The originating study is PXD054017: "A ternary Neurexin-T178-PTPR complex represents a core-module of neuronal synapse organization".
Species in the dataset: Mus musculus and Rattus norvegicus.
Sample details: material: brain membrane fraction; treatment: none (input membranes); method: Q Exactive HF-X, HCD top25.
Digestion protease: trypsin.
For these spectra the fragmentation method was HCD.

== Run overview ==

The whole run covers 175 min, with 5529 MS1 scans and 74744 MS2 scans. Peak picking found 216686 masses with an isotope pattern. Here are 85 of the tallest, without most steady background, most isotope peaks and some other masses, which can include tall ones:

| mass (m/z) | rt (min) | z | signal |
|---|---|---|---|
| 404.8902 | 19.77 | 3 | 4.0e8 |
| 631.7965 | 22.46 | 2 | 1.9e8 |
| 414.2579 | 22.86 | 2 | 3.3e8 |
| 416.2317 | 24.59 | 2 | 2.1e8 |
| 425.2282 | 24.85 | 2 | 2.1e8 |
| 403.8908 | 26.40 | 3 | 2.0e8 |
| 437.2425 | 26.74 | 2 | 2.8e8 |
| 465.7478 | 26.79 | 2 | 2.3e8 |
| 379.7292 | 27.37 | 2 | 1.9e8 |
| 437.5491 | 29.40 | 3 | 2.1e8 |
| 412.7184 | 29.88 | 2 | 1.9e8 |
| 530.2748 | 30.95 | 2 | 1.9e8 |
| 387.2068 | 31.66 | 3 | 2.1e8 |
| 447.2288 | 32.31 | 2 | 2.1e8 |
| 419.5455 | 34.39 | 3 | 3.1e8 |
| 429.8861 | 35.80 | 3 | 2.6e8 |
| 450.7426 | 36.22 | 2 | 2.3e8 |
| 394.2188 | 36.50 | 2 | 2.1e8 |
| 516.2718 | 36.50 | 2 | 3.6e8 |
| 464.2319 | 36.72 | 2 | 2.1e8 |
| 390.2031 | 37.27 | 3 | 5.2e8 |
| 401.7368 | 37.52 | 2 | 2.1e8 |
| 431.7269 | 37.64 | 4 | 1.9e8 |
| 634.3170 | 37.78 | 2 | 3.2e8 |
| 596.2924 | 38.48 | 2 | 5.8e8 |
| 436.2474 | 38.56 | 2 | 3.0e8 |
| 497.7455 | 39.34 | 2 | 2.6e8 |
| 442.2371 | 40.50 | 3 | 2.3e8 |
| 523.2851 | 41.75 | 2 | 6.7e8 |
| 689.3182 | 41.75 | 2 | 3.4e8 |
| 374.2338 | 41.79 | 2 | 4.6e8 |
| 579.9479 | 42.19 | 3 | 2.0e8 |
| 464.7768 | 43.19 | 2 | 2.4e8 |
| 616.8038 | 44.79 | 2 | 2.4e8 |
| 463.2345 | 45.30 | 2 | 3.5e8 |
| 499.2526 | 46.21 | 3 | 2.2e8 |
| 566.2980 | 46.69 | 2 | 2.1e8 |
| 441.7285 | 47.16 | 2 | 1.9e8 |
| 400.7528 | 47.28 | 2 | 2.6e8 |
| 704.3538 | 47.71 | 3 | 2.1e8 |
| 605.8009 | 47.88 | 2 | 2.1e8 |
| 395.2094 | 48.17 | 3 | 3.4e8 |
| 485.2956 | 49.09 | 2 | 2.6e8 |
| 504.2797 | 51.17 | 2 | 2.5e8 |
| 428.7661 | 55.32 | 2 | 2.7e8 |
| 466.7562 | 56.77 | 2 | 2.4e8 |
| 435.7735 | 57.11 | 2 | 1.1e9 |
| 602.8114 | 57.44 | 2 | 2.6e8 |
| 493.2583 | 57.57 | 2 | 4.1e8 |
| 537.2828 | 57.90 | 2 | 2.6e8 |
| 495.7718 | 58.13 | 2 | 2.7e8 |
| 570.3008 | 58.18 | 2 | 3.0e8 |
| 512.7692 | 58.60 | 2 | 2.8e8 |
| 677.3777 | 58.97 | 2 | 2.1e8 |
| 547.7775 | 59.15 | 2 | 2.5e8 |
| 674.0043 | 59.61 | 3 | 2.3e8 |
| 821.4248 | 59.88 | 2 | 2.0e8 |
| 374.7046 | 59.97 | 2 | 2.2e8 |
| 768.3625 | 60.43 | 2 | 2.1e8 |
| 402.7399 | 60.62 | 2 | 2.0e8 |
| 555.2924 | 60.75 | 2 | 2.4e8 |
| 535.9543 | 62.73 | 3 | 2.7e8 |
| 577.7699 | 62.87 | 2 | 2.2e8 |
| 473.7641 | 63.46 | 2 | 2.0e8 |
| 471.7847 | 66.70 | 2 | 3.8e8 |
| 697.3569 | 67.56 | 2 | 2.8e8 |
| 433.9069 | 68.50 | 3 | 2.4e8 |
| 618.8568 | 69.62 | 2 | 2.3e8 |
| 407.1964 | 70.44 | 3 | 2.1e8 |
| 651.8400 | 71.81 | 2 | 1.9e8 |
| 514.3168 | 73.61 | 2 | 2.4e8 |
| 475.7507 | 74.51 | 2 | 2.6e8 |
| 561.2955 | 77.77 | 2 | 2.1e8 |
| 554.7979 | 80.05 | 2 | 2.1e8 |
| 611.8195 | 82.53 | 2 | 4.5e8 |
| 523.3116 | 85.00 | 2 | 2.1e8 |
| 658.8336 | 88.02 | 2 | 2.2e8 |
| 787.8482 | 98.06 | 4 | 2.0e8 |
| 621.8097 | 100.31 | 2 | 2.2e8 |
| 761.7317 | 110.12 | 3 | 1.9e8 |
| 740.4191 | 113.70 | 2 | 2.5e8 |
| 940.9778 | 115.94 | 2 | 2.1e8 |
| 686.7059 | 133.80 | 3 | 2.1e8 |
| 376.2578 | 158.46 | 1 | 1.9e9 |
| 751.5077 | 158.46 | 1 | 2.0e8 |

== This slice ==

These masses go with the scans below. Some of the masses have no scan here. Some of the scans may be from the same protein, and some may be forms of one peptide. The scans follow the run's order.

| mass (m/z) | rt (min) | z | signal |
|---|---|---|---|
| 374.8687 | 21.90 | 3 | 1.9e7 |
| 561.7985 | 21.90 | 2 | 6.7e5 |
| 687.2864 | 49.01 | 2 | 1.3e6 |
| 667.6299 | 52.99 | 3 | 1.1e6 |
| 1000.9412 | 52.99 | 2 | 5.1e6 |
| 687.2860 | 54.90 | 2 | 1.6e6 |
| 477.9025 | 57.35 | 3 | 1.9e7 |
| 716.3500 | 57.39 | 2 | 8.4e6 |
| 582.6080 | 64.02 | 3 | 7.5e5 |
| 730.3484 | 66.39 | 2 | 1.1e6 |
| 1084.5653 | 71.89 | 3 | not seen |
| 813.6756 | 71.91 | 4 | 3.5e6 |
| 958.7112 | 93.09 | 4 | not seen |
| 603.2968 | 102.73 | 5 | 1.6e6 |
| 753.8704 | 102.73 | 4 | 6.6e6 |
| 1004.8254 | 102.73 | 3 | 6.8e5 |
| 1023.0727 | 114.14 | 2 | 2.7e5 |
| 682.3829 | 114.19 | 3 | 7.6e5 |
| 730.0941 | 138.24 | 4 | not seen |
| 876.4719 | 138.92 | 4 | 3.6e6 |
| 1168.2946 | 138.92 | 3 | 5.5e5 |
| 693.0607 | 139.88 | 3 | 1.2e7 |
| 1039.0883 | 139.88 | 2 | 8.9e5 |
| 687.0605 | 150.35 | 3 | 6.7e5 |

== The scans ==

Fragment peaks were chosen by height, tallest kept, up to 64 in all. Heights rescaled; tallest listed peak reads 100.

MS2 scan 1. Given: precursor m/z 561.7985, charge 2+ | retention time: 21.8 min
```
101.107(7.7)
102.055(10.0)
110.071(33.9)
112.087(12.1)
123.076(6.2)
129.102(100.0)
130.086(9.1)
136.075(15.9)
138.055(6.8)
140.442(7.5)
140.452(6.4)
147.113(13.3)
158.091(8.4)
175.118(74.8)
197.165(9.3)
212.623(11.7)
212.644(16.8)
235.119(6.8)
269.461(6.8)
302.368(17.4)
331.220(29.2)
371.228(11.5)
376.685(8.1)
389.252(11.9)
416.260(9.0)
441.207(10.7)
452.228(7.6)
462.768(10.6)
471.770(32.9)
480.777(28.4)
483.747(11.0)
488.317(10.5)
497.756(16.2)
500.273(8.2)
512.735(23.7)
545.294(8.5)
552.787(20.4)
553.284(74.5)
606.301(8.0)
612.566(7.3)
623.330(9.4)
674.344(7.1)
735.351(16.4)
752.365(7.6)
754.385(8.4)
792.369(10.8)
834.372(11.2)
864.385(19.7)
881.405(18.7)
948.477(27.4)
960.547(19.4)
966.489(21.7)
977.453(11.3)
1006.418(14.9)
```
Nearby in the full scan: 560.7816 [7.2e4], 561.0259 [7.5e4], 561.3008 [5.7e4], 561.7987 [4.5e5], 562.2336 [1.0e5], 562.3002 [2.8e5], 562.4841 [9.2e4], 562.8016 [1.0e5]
Possible sequences: {"KLEEYERR": "very high, 99%"}
Peaks accounted for: 101.11 a1, 102.06 immonium E, 112.09 immonium R-NH3, 136.08 immonium Y, 158.09 y1-NH3, 175.12 y1, 331.22 y2, 371.23 b3, 376.69 y5++, 441.21 y6++, 497.76 y7++, 500.27 b4, 552.79 parent-H2O++, 553.28 parent-NH3++, 606.30 y4-NH3, 623.33 y4, 735.35 y5-NH3, 752.37 y5, 792.37 b6, 864.39 y6-NH3, 881.41 y6, 948.48 b7, 977.45 y7-NH3

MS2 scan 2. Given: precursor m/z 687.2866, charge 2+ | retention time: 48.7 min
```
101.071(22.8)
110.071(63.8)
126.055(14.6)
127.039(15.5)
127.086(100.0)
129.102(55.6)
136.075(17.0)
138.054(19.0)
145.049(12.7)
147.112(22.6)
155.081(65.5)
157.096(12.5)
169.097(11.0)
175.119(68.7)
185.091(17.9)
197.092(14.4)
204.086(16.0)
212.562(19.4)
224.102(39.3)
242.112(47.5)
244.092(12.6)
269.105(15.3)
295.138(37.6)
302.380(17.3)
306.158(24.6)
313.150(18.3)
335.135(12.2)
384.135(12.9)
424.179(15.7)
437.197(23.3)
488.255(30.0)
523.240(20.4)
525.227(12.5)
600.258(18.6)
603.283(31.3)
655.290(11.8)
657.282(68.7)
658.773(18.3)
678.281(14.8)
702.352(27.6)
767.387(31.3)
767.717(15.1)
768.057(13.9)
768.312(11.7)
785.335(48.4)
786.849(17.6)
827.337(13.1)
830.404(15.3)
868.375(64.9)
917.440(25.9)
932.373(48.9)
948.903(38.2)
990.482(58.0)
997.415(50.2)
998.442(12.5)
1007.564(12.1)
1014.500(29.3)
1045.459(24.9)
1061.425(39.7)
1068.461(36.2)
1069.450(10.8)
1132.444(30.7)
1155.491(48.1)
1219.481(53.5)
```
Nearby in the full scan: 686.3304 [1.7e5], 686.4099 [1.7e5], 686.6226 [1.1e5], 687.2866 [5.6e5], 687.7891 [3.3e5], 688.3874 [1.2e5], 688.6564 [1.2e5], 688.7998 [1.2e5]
Possible sequences: {"GPSAEM(+15.99)QGYMMR": "very high, 99%"}
Peaks accounted for: 101.07 immonium Q, 127.09 a2, 136.08 immonium Y, 155.08 b2, 157.10 int(PS-CO), 175.12 y1, 185.09 int(PS), 224.10 b3-H2O, 242.11 b3, 295.14 b4-H2O, 306.16 y2, 313.15 b4, 424.18 b5-H2O, 437.20 y3, 525.23 b6-CH4SO, 600.26 y4, 655.29 parent-CH4SO++, 657.28 y5, 658.77 y11++, 678.28 parent-H2O++, 768.31 y6-NH3, 785.34 y6, 868.38 y7-CH4SO, 932.37 y7, 997.42 y8-CH4SO, 1061.43 y8, 1068.46 y9-CH4SO, 1069.45 y9-CH4SO iso1, 1132.44 y9, 1155.49 y10-CH4SO, 1219.48 y10

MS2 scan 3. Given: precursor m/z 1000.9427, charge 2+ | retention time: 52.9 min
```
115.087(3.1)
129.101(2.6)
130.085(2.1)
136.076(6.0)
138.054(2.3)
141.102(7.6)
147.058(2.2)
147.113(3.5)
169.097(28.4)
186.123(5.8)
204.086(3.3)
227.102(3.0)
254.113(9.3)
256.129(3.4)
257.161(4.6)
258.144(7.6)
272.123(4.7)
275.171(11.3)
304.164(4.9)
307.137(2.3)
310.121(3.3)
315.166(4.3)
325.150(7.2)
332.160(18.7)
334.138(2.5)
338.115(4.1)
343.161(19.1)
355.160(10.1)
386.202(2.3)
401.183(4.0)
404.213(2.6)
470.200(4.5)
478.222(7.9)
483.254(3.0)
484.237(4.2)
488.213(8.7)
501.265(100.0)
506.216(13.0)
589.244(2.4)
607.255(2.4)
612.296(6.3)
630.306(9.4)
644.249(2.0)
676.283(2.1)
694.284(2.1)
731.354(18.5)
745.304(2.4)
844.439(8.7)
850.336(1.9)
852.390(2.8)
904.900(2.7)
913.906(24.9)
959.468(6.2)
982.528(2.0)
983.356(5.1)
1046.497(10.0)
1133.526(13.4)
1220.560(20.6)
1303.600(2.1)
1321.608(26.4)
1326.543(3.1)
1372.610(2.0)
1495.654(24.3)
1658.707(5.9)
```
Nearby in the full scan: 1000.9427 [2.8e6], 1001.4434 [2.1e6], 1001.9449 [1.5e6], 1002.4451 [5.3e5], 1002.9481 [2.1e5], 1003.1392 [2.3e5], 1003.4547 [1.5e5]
Possible sequences: {"SSPAYC(+71.04)TSSSDITEPEQK": "high, 90%"}
Peaks accounted for: 129.10 y1-H2O, 130.09 y1-NH3, 136.08 immonium Y, 141.10 int(PA-CO), 147.11 y1, 169.10 int(PA), 227.10 int(EP), 254.11 b3-H2O, 256.13 int(SPA), 257.16 y2-H2O, 258.14 y2-NH3, 272.12 b3, 275.17 y2, 310.12 int(YC(+71.04)-CO), 315.17 a4, 325.15 b4-H2O, 332.16 int(PAY), 338.12 int(YC(+71.04)), 343.16 b4, 355.16 int(PEQ), 386.20 y3-H2O, 404.21 y3, 483.25 y4-H2O, 484.24 y4-NH3, 488.21 b5-H2O, 501.27 y4, 607.26 int(PAYC(+71.04)T), 612.30 y5-H2O, 630.31 y5, 694.28 int(PAYC(+71.04)TS), 731.35 y6, 844.44 y7, 850.34 b8-H2O, 904.90 y16-H2O++, 913.91 y16++, 959.47 y8, 1046.50 y9, 1133.53 y10, 1220.56 y11, 1303.60 y12-H2O, 1321.61 y12, 1495.65 y13, 1658.71 y14

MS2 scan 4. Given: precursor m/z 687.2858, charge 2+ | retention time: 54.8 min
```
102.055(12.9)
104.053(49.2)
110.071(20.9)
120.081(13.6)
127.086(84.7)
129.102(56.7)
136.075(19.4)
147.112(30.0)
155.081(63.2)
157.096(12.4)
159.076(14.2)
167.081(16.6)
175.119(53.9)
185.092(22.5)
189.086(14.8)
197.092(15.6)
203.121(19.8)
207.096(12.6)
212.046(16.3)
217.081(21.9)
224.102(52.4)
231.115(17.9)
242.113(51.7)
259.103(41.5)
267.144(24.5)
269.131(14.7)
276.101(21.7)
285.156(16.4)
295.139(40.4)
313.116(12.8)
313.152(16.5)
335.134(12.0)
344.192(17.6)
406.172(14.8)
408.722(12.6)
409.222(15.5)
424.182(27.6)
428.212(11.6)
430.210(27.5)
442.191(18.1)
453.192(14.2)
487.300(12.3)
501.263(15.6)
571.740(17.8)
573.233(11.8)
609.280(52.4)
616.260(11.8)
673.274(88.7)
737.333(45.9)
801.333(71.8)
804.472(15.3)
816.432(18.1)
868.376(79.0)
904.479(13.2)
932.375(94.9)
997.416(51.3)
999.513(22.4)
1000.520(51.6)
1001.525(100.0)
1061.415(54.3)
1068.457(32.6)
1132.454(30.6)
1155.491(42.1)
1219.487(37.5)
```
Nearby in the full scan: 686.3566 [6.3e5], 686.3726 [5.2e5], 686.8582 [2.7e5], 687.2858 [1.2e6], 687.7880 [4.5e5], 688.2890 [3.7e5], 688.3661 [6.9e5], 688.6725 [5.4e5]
Same precursor as scan 2, but 6 min later. A modification may sit on another residue here, which would move the fragments between the two sites. The peaks in common include scan 2's b2, b3, b4, y1, y7, y8, y9 and y10.
Possible sequences: {"GPSAEMQGYMM(+15.99)R": "low, 55%", "GPSAEMQGYM(+15.99)MR": "low, 40%"}
Same sequence; the site is what is uncertain.
Peaks accounted for (top candidate): 102.06 immonium E, 104.05 immonium M, 127.09 a2, 136.08 immonium Y, 155.08 b2, 157.10 int(PS-CO), 159.08 int(SA), 167.08 int(PS-H2O), 175.12 y1, 185.09 int(PS), 224.10 b3-H2O, 242.11 b3, 285.16 a4, 295.14 b4-H2O, 313.15 b4, 424.18 b5-H2O, 442.19 b5, 453.19 y3, 573.23 b6, 609.28 y5-CH4SO, 616.26 y4, 673.27 y5, 737.33 y6-CH4SO, 801.33 y6, 868.38 y7-CH4SO, 932.38 y7, 997.42 y8-CH4SO, 1061.42 y8, 1068.46 y9-CH4SO, 1132.45 y9, 1155.49 y10-CH4SO, 1219.49 y10

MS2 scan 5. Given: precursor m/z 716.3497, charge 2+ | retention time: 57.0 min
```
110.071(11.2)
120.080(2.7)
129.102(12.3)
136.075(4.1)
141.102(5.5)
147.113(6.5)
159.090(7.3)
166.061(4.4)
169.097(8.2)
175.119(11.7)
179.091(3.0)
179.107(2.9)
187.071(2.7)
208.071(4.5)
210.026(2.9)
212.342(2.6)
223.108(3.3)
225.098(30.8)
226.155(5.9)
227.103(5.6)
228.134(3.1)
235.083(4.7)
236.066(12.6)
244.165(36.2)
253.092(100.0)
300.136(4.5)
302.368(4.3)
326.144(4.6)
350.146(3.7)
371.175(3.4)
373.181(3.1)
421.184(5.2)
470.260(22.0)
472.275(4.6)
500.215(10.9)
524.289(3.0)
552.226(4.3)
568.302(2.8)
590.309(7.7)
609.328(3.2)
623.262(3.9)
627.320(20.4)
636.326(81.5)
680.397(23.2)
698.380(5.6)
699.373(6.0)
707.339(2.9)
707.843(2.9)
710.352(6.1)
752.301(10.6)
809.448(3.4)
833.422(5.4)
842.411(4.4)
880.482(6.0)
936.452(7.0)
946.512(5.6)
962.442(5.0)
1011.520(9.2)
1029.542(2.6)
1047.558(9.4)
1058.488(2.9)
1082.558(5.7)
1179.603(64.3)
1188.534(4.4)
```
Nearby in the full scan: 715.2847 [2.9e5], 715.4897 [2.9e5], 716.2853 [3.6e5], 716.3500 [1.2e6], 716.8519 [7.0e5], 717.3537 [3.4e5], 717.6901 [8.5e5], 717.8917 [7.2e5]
Possible sequences: {"DHPAMAEPLPEPK": "very high, 99%"}
Peaks accounted for: 110.07 immonium H, 129.10 y1-H2O, 141.10 int(PA-CO), 147.11 y1, 169.10 int(PA), 225.10 a2, 226.16 y2-H2O, 227.10 int(EP), 235.08 b2-H2O, 244.17 y2, 253.09 b2, 300.14 int(PAM), 350.15 b3, 371.18 int(PAMA), 421.18 b4, 470.26 y4, 500.22 int(PAMAE), 552.23 b5, 590.31 y11++, 623.26 b6, 680.40 y6, 707.34 parent-H2O++, 707.84 parent-NH3++, 752.30 b7, 809.45 y7, 880.48 y8, 962.44 b9, 1011.52 y9, 1082.56 y10, 1179.60 y11, 1188.53 b11

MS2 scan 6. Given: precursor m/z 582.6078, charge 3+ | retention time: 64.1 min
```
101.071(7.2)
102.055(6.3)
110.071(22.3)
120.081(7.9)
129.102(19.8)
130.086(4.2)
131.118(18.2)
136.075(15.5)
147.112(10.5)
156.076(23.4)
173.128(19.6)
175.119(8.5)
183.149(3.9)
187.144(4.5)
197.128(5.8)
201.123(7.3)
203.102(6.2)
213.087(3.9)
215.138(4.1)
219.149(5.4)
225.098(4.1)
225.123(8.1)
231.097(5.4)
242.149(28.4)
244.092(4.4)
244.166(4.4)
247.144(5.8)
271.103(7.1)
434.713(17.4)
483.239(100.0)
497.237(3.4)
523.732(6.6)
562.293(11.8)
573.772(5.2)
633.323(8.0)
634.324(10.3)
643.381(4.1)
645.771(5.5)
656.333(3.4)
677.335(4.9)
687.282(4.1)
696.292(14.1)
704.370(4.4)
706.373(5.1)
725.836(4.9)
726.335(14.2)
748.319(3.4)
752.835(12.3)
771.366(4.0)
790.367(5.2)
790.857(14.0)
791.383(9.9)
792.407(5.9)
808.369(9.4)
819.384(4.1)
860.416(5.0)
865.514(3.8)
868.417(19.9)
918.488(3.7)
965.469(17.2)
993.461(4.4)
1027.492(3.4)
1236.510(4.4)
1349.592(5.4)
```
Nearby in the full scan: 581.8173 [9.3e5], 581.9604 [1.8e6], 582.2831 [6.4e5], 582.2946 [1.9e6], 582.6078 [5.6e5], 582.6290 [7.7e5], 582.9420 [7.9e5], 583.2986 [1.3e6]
Possible sequences: {"LQITEN(+0.98)GEFRNTADH": "low, 40%"}
Peaks accounted for: 101.07 immonium Q, 102.06 immonium E, 110.07 immonium H, 120.08 immonium F, 156.08 y1, 225.12 b2-NH3, 242.15 b2, 271.10 y2, 523.73 y9++, 645.77 y11++, 687.28 y12-H2O++, 696.29 y12++, 752.84 y13++

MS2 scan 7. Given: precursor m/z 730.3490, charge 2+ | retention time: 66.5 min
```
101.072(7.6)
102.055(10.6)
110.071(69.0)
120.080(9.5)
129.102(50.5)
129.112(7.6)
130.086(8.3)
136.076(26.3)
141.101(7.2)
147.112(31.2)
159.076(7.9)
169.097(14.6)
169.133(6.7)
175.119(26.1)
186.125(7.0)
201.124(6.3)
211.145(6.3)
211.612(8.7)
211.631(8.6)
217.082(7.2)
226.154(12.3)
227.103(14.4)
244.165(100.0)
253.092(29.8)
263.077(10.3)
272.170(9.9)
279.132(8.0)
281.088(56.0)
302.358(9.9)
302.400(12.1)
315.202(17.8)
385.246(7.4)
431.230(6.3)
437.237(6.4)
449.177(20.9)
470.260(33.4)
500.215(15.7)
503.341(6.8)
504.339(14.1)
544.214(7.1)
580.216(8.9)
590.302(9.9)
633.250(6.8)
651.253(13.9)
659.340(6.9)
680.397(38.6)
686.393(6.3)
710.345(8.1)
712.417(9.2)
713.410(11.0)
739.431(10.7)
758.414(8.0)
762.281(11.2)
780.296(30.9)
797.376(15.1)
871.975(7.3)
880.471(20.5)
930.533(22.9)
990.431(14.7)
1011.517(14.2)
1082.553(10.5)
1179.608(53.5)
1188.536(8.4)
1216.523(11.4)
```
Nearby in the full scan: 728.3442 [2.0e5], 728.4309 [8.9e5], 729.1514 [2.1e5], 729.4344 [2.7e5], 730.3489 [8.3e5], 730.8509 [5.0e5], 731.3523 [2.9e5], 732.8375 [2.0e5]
Against scan 5, the neutral mass is about 28.00 Da heavier. The peaks in common include that scan's y2, y4, y6, y8, y9, y10, y11 and y11++. Shifted by that mass: that scan's b2 to 281.09, b4 to 449.18, b5 to 580.22, b6 to 651.25, b7 to 780.30.
Possible sequences: {"(+27.99)-DHPAMAEPLPEPK": "moderate, 75%"}
Peaks accounted for: 102.06 immonium E, 110.07 immonium H, 129.10 y1-H2O, 130.09 y1-NH3, 141.10 int(PA-CO), 147.11 y1, 169.10 int(PA), 211.15 int(PL), 226.15 y2-H2O, 227.10 int(EP), 244.17 y2, 253.09 a2, 263.08 b2-H2O, 281.09 b2, 437.24 int(EPLP), 449.18 b4, 470.26 y4, 500.22 int(PAMAE), 580.22 b5, 590.30 y11++, 633.25 b6-H2O, 651.25 b6, 680.40 y6, 762.28 b7-H2O, 780.30 b7, 880.47 y8, 990.43 b9, 1011.52 y9, 1082.55 y10, 1179.61 y11, 1188.54 a11, 1216.52 b11

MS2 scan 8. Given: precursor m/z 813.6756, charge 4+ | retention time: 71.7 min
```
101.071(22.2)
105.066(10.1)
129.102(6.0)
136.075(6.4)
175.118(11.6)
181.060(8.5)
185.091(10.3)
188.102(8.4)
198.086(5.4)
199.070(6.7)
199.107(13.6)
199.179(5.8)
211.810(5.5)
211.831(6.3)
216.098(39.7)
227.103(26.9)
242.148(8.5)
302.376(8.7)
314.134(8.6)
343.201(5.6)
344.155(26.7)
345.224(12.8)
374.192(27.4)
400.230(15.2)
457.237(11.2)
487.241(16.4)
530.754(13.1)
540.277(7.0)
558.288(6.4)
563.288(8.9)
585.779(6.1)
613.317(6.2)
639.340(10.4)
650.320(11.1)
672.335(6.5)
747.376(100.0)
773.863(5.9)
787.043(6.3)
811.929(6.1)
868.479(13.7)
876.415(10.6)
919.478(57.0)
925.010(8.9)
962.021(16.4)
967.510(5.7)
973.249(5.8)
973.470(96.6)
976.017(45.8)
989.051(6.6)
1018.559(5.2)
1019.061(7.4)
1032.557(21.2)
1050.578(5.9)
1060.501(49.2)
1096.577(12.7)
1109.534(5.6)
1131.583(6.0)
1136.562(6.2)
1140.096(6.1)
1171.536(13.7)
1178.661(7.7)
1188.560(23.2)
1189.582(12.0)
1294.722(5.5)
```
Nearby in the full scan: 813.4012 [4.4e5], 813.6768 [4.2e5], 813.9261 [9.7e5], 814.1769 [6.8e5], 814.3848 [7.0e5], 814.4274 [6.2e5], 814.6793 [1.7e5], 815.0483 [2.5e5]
Possible sequences: {"SQQLTVSAAQKPRPSSGNLLQSPEPSYGPAR": "very high, 99%"}
Peaks accounted for: 101.07 immonium Q, 136.08 immonium Y, 175.12 y1, 185.09 int(PS), 188.10 a2, 198.09 b2-H2O, 199.07 b2-NH3, 199.11 int(PE-CO), 216.10 b2, 227.10 int(PE), 242.15 int(QL), 314.13 int(SPE), 343.20 y3, 344.16 b3, 374.19 y7++, 400.23 y4, 457.24 b4, 487.24 y9++, 530.75 y10++, 540.28 b5-H2O, 558.29 b5, 563.29 y5, 585.78 y11-H2O++, 613.32 b18+++, 639.34 b6-H2O, 650.32 y6, 747.38 y7, 876.42 y8, 919.48 b18++, 967.51 b19-NH3++, 973.47 y9, 976.02 b19++, 1032.56 b20++, 1060.50 y10, 1096.58 b21++, 1131.58 b22-NH3++, 1140.10 b22++, 1171.54 y11-NH3, 1188.56 y11, 1189.58 y11 iso1

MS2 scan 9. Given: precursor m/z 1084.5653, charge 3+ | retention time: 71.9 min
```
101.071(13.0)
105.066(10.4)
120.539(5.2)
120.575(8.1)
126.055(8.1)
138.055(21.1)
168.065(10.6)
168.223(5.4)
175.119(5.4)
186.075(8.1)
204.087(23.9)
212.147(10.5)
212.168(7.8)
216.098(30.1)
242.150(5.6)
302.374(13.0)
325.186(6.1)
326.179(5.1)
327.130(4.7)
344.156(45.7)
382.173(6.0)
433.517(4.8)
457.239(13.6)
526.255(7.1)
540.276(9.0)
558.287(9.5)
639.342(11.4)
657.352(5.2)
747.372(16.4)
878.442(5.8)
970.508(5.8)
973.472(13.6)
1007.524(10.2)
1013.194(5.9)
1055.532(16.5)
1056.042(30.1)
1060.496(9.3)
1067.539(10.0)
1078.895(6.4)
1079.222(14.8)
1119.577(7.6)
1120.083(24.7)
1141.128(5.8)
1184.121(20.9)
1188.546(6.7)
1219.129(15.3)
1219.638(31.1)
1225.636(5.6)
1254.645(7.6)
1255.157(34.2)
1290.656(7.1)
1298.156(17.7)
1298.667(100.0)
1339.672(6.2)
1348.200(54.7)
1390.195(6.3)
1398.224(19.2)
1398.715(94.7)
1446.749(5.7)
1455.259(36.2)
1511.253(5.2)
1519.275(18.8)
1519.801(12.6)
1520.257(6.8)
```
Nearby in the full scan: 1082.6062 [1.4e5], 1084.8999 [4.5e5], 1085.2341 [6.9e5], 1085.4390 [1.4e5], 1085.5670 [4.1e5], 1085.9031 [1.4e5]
Same neutral mass as scan 8, in a different charge state and at about the same time. Shared peaks include scan 8's b3, b4, b5, y1, y7, y9, y10 and y11.
Possible sequences: {"SQQLTVSAAQKPRPSSGNLLQSPEPSYGPAR": "very high, 99%"}
Peaks accounted for: 101.07 immonium Q, 175.12 y1, 216.10 b2, 326.18 y3-NH3, 327.13 b3-NH3, 344.16 b3, 457.24 b4, 540.28 b5-H2O, 558.29 b5, 639.34 b6-H2O, 657.35 b6, 747.37 y7, 973.47 y9, 1055.53 y20++, 1056.04 y20++ iso1, 1060.50 y10, 1078.90 parent-NH3+++, 1079.22 parent-NH3+++ iso1, 1119.58 y21++, 1188.55 y11, 1219.13 y23++, 1219.64 y23++ iso1, 1254.65 y24++, 1298.16 y25++, 1398.22 y27++

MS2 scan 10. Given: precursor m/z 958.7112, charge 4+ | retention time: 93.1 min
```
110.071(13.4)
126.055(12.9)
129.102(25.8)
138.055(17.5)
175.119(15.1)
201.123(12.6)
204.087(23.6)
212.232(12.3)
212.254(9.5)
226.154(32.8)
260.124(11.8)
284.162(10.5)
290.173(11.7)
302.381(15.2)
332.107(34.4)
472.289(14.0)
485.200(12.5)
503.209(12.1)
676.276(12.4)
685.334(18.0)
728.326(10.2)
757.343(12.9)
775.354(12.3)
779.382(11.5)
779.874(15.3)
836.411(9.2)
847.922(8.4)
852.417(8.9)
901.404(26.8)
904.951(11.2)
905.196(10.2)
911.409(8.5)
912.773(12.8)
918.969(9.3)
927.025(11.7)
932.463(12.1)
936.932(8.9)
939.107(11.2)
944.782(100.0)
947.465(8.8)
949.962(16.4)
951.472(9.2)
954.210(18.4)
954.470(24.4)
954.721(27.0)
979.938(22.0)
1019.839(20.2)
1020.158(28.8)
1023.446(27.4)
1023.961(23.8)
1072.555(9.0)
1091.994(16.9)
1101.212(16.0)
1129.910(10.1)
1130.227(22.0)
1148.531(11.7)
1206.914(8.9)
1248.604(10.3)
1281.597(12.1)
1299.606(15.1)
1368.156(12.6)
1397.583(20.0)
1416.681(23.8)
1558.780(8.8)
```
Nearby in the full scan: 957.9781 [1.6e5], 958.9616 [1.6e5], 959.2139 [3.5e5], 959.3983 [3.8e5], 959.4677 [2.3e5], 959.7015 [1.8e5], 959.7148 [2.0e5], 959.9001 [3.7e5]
Possible sequences: {"SEDLSSGVPKPPAASILHSHSYSDEFGPSGTDFTRR": "high, 90%"}
Peaks accounted for: 110.07 immonium H, 175.12 y1, 201.12 int(LS), 226.15 int(PK), 290.17 y4++, 332.11 b3, 676.28 b7, 685.33 y12++, 728.33 y19+++, 757.34 b8-H2O, 775.35 b8, 852.42 y7, 911.41 y16++, 944.78 y26+++, 954.21 parent-H2O++++, 954.47 parent-NH3++++, 954.72 parent-NH3++++ iso1, 979.94 y17++, 1019.84 y28+++, 1020.16 y28+++ iso1, 1023.45 y18++, 1023.96 y18++ iso1, 1091.99 y19++, 1129.91 y32+++, 1130.23 y32+++ iso1, 1148.53 y20++, 1248.60 y22++, 1368.16 y25++, 1416.68 y26++

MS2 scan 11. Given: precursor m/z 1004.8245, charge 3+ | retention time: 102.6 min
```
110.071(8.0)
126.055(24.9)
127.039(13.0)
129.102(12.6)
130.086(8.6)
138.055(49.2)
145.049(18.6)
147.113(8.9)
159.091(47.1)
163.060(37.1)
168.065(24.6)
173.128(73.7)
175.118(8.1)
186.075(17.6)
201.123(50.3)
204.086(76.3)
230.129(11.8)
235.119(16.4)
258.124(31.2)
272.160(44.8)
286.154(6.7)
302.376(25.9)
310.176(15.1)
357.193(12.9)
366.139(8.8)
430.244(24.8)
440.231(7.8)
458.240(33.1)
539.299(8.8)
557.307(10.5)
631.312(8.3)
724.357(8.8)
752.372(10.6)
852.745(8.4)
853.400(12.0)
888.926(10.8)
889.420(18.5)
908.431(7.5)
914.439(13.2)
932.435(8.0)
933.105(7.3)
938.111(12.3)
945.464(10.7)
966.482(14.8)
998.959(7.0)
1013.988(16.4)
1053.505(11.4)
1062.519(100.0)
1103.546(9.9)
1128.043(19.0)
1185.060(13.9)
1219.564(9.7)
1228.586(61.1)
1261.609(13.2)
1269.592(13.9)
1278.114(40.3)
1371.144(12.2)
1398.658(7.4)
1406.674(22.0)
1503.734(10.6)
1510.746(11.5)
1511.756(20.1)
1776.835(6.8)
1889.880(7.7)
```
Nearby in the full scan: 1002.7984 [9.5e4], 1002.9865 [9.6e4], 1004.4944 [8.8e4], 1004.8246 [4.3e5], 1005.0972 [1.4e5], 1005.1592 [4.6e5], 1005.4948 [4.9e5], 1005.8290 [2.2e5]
Possible sequences: {"TVAWVSNMPHLSADIESAHIEREEYK": "very high, 99%"}
Peaks accounted for: 110.07 immonium H, 129.10 y1-H2O, 130.09 y1-NH3, 147.11 y1, 159.09 immonium W, 173.13 a2, 201.12 b2, 230.13 int(AW-CO), 235.12 int(PH), 258.12 int(AW), 272.16 b3, 286.15 int(WV), 310.18 y2, 357.19 int(VAW), 430.24 a4, 440.23 b4-H2O, 458.24 b4, 539.30 b5-H2O, 557.31 b5, 631.31 y10++, 724.36 y5, 752.37 y12++, 853.40 y6, 888.93 y15++, 889.42 b8, 914.44 y23+++, 938.11 y24+++, 945.46 y16++, 966.48 y7, 1013.99 y17++, 1053.51 y18-H2O++, 1062.52 y18++, 1103.55 y8, 1128.04 y19++, 1185.06 y20++, 1228.59 y21++, 1261.61 y10, 1269.59 y22-NH3++, 1278.11 y22++, 1371.14 y23++, 1406.67 y24++, 1503.73 y12, 1776.84 y15

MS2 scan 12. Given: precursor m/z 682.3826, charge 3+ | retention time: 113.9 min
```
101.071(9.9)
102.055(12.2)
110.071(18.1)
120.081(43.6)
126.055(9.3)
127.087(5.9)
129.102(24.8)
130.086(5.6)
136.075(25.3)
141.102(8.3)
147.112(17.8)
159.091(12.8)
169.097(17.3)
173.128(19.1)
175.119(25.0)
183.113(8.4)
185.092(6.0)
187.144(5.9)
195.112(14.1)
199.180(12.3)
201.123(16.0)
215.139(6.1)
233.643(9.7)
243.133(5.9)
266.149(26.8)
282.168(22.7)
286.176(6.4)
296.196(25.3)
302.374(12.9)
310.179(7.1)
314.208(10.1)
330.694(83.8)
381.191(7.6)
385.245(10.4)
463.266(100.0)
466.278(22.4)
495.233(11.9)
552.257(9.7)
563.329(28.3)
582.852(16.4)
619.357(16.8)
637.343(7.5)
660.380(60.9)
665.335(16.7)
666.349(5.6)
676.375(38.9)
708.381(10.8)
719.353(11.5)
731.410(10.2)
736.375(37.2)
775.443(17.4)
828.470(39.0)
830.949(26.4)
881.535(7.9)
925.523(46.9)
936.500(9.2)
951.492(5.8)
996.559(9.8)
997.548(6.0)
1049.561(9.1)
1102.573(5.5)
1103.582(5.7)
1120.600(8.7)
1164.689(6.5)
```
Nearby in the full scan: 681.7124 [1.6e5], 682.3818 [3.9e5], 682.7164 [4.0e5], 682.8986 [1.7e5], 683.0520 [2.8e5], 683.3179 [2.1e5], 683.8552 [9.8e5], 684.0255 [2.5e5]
Possible sequences: {"VTLAPPWNGLAPPAPPPPPR": "very high, 99%"}
Peaks accounted for: 141.10 int(AP-CO), 159.09 immonium W, 169.10 int(AP), 173.13 a2, 175.12 y1, 183.11 b2-H2O, 187.14 int(TL-CO), 195.11 int(PP), 201.12 b2, 215.14 int(TL), 233.64 y4++, 266.15 int(APP), 282.17 y5++, 286.18 int(TLA), 296.20 b3-H2O, 314.21 b3, 330.69 y6++, 381.19 int(PPW), 385.25 b4, 463.27 y9++, 466.28 y4, 495.23 int(PPWN), 552.26 int(PPWNG), 563.33 y5, 660.38 y6, 665.34 int(PPWNGL), 666.35 int(PPWNGL) iso1, 676.38 parent-H2O+++, 731.41 y7, 828.47 y8, 830.95 y16++, 925.52 y9, 936.50 b9, 996.56 y10, 997.55 y10 iso1, 1103.58 b11-NH3, 1120.60 b11

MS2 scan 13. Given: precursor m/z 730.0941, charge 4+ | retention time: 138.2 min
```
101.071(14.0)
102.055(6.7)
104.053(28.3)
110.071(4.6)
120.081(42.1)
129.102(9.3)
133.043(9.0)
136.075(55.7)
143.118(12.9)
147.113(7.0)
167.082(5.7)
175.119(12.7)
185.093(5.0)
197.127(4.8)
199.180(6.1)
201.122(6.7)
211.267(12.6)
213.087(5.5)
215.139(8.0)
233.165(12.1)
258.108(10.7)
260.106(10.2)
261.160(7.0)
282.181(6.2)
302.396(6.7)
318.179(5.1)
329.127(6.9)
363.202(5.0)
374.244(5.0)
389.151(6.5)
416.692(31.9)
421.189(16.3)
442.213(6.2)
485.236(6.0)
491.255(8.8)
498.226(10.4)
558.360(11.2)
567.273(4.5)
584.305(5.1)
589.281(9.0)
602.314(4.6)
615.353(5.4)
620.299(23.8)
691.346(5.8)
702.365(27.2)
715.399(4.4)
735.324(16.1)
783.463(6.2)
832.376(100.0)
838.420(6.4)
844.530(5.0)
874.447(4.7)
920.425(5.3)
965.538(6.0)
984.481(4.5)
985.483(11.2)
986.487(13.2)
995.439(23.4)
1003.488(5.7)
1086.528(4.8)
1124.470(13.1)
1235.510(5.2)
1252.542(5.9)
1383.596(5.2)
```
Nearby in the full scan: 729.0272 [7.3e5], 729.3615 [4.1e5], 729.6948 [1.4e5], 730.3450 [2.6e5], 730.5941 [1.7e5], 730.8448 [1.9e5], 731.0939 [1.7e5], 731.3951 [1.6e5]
Possible sequences: {"FLC(+57.02)PAIMSPSLFGLMQEYPDEQTSR": "very high, 99%"}
Peaks accounted for: 101.07 immonium Q, 102.06 immonium E, 104.05 immonium M, 120.08 immonium F, 133.04 immonium C(cam), 136.08 immonium Y, 167.08 int(SP-H2O), 175.12 y1, 185.09 int(SP), 201.12 int(SL), 213.09 int(PD), 233.17 a2, 258.11 int(QE), 260.11 int(MQ), 261.16 b2, 282.18 int(PAI), 318.18 int(LFG), 329.13 int(C(+57.02)PA), 363.20 y3, 389.15 int(MQE), 416.69 y7++, 421.19 b3, 442.21 int(LC(+57.02)PA), 491.26 y4, 498.23 y8++, 589.28 b5, 615.35 int(PSLFGL), 620.30 y5, 702.37 b6, 735.32 y6, 832.38 y7, 920.43 b8, 995.44 y8, 1124.47 y9, 1235.51 y10-NH3, 1252.54 y10, 1383.60 y11

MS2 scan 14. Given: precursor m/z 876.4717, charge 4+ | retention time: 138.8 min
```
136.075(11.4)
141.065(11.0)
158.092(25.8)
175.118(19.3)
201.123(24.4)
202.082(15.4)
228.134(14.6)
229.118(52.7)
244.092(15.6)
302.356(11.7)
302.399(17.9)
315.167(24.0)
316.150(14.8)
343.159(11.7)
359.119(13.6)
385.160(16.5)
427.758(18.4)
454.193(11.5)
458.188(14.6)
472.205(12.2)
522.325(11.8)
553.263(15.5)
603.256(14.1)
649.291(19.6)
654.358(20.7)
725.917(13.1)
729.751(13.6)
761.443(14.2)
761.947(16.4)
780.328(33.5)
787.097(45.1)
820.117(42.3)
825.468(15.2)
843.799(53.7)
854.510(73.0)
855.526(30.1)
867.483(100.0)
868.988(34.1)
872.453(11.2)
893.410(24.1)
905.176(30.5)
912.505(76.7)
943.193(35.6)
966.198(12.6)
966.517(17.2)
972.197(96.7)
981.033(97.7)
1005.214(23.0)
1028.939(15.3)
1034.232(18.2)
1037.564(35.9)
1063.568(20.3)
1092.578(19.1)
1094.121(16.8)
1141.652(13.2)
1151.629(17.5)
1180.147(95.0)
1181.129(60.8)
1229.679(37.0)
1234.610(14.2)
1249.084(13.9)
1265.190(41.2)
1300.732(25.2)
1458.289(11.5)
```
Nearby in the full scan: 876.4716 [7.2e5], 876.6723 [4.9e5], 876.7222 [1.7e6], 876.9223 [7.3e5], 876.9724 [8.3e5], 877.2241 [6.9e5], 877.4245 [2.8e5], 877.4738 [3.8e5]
Possible sequences: {"LN(+0.98)SSSVSNLAAVGDLLHSSQASLTAALGLRPAPAGR": "very low, 30%", "LNSSSVSN(+0.98)LAAVGDLLHSSQASLTAALGLRPAPAGR": "very low, 10%"}
Same sequence; the site is what is uncertain.
Peaks accounted for (top candidate): 158.09 y1-NH3, 175.12 y1, 201.12 a2, 202.08 int(SN), 228.13 int(NL), 229.12 b2, 315.17 int(SNL), 316.15 b3, 343.16 int(AVGD), 472.21 b5-H2O, 654.36 y20+++, 725.92 y15++, 729.75 y22+++, 761.44 y16++, 761.95 y16++ iso1, 787.10 y24+++, 820.12 y25+++, 825.47 y17++, 843.80 y26+++, 867.48 y27+++, 868.99 y18++, 905.18 y28+++, 912.51 y19++, 943.19 y29+++, 972.20 y30+++, 981.03 y20++, 1005.21 y31+++, 1034.23 y32+++, 1037.56 y21++, 1094.12 y22++, 1151.63 y23++, 1180.15 y24++, 1229.68 y25++, 1265.19 y26++, 1300.73 y27++

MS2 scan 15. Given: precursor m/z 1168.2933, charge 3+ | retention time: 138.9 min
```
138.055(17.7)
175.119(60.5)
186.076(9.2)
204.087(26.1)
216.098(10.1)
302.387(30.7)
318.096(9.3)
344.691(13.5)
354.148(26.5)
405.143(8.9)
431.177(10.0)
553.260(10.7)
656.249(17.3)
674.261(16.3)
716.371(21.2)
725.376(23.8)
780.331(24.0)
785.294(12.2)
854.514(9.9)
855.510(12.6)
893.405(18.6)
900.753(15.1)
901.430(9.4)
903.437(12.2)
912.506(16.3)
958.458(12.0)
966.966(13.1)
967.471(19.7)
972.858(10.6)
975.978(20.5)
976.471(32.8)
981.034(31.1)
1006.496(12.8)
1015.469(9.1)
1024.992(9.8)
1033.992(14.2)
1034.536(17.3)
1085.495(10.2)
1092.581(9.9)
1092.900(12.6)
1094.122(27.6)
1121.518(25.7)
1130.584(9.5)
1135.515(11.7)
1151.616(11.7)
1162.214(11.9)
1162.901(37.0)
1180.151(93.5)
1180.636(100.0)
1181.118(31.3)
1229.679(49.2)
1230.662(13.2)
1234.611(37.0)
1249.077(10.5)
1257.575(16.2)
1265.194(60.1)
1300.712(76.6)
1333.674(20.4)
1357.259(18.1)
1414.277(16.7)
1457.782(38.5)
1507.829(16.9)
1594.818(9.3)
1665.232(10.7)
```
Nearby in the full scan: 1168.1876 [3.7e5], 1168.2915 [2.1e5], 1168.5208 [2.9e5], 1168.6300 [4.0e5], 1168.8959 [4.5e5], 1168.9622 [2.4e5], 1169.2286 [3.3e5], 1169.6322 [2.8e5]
Possible sequences: {"LN(+0.98)SSSVSNLAAVGDLLHSSQASLTAALGLRPAPAGR": "very low, 35%"}
Peaks accounted for: 175.12 y1, 903.44 b9, 912.51 y19++, 981.03 y20++, 1094.12 y22++, 1130.58 y35+++, 1151.62 y23++, 1180.15 y24++, 1180.64 y24++ iso1, 1229.68 y25++, 1265.19 y26++, 1300.71 y27++, 1333.67 b28++, 1357.26 y28++, 1414.28 y29++, 1457.78 y30++

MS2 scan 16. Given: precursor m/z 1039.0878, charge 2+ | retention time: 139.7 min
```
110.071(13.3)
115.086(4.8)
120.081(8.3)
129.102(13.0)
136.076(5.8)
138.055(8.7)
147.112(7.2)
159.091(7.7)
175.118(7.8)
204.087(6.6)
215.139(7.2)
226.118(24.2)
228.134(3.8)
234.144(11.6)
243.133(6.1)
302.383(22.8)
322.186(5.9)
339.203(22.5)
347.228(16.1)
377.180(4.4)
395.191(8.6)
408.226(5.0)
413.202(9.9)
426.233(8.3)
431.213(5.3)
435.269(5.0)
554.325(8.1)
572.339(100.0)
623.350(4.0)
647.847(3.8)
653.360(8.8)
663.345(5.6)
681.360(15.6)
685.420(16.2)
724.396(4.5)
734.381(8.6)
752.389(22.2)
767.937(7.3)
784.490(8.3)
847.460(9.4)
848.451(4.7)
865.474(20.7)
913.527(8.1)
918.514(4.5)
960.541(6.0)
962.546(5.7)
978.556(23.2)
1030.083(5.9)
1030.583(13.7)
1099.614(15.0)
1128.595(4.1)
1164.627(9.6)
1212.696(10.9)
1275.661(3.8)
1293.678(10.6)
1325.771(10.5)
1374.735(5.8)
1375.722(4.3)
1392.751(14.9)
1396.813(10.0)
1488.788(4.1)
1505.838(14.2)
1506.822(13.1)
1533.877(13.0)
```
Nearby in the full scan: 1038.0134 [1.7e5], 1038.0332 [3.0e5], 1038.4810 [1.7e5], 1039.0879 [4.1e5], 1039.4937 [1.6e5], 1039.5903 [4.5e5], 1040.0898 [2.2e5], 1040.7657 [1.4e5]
Possible sequences: {"ELSTLHALLWEVLPQLSK": "very high, 99%"}
Peaks accounted for: 110.07 immonium H, 129.10 y1-H2O, 147.11 y1, 159.09 immonium W, 215.14 a2, 226.12 int(PQ), 234.14 y2, 243.13 b2, 322.19 int(LHA), 339.20 int(LPQ), 347.23 y3, 413.20 b4-H2O, 426.23 int(PQLS), 431.21 b4, 435.27 int(LHAL), 554.33 y5-H2O, 572.34 y5, 653.36 a6, 663.35 b6-H2O, 681.36 b6, 685.42 y6, 724.40 a7, 734.38 b7-H2O, 752.39 b7, 784.49 y7, 847.46 b8-H2O, 848.45 b8-H2O iso1, 865.47 b8, 913.53 y8, 960.54 b9-H2O, 978.56 b9, 1030.08 parent-H2O++, 1030.58 parent-NH3++, 1099.61 y9, 1164.63 b10, 1212.70 y10, 1275.66 b11-H2O, 1293.68 b11, 1325.77 y11, 1374.74 b12-H2O, 1375.72 b12-H2O iso1, 1392.75 b12, 1396.81 y12, 1505.84 b13, 1506.82 b13 iso1, 1533.88 y13

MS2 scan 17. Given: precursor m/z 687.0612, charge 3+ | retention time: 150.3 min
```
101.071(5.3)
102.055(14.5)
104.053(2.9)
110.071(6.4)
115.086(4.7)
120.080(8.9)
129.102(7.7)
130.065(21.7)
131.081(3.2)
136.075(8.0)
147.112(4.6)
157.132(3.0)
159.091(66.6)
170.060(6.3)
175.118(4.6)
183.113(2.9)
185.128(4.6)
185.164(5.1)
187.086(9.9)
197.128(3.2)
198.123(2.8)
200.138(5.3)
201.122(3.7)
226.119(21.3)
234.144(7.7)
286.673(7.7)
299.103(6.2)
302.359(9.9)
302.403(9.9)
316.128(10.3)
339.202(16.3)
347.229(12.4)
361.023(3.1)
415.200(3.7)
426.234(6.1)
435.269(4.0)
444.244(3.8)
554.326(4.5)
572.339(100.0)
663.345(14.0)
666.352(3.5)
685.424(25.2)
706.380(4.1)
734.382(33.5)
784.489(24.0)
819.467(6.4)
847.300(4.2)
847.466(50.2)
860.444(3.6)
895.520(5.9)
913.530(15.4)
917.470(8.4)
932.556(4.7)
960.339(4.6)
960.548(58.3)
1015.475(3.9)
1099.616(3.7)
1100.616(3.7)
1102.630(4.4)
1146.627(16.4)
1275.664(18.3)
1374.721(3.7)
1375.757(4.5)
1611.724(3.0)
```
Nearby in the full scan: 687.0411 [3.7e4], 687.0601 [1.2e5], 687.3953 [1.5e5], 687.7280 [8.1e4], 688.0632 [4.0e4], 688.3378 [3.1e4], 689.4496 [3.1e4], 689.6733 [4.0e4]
Possible sequences: {"ELST(-18.01)LHALLWEVLPQLSK": "very low, 35%", "ELS(-18.01)TLHALLWEVLPQLSK": "very low, 30%", "E(-18.01)LSTLHALLWEVLPQLSK": "very low, 20%"}
Same sequence; the site is what is uncertain.
Peaks accounted for (top candidate): 101.07 immonium Q, 102.06 a1, 110.07 immonium H, 129.10 y1-H2O, 147.11 y1, 157.13 int(AL-CO), 159.09 immonium W, 183.11 int(LS-H2O), 185.13 int(AL), 197.13 int(T(-18.01)L), 198.12 int(PQ-CO), 201.12 int(LS), 226.12 int(PQ), 234.14 y2, 286.67 y5++, 316.13 int(WE), 339.20 int(LPQ), 347.23 y3, 415.20 int(WEV), 426.23 int(PQLS), 435.27 int(LHAL), 554.33 y5-H2O, 572.34 y5, 663.35 b6, 685.42 y6, 706.38 a7, 734.38 b7, 784.49 y7, 819.47 a8, 847.47 b8, 895.52 y8-H2O, 913.53 y8, 932.56 a9, 960.55 b9, 1099.62 y9, 1100.62 y9 iso1, 1146.63 b10, 1275.66 b11

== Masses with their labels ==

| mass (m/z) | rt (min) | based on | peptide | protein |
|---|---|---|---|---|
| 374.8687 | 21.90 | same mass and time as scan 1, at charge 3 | KLEEYERR | Syngap1 |
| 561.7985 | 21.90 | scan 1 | KLEEYERR | Syngap1 |
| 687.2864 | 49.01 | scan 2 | GPSAEM(+15.99)QGYMMR | Syngap1 |
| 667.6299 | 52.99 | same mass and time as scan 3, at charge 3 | SSPAYC(+71.04)TSSSDITEPEQK | Syngap1 |
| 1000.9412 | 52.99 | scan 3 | SSPAYC(+71.04)TSSSDITEPEQK | Syngap1 |
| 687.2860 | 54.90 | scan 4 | GPSAEMQGYMM(+15.99)R (site uncertain) | Syngap1 |
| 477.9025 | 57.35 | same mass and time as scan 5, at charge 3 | DHPAMAEPLPEPK | Syngap1 |
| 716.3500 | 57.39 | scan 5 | DHPAMAEPLPEPK | Syngap1 |
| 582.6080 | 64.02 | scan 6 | LQITEN(+0.98)GEFRNTADH (only a guess) | Syngap1, if the peptide is right |
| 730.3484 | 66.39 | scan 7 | (+27.99)-DHPAMAEPLPEPK (uncertain) | Syngap1, if the peptide is right |
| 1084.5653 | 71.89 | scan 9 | SQQLTVSAAQKPRPSSGNLLQSPEPSYGPAR | Syngap1 |
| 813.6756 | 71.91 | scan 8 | SQQLTVSAAQKPRPSSGNLLQSPEPSYGPAR | Syngap1 |
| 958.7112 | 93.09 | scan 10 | SEDLSSGVPKPPAASILHSHSYSDEFGPSGTDFTRR | Syngap1 |
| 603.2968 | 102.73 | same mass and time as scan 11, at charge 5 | TVAWVSNMPHLSADIESAHIEREEYK | Syngap1 |
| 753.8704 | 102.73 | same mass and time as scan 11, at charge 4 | TVAWVSNMPHLSADIESAHIEREEYK | Syngap1 |
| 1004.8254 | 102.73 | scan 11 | TVAWVSNMPHLSADIESAHIEREEYK | Syngap1 |
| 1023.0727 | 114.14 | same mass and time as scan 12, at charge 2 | VTLAPPWNGLAPPAPPPPPR | Syngap1 |
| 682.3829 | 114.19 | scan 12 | VTLAPPWNGLAPPAPPPPPR | Syngap1 |
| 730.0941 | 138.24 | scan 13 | FLC(+57.02)PAIMSPSLFGLMQEYPDEQTSR | Syngap1 |
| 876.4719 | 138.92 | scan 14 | LN(+0.98)SSSVSNLAAVGDLLHSSQASLTAALGLRPAPAGR (only a guess) | Syngap1, if the peptide is right |
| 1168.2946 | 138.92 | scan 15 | LN(+0.98)SSSVSNLAAVGDLLHSSQASLTAALGLRPAPAGR (only a guess) | Syngap1, if the peptide is right |
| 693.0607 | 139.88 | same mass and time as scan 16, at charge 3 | ELSTLHALLWEVLPQLSK | Syngap1 |
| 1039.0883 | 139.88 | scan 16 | ELSTLHALLWEVLPQLSK | Syngap1 |
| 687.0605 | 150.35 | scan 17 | ELST(-18.01)LHALLWEVLPQLSK (site uncertain) | Syngap1 |

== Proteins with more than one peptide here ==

- Scans 1, 2, 3, 4, 5, 8, 9, 10, 11, 12, 13, 16 and 17: 10 peptides of Ras/Rap GTPase-activating protein SynGAP (Syngap1, F6SEU4). These scans cover residues 597-621, 688-705, 750-761, 816-833, 985-1020, 1070-1100, 1151-1176, 1212-1219, 1273-1285 and 1306-1325 of its 1340 residues. Scans 6, 7, 14 and 15 may belong here too.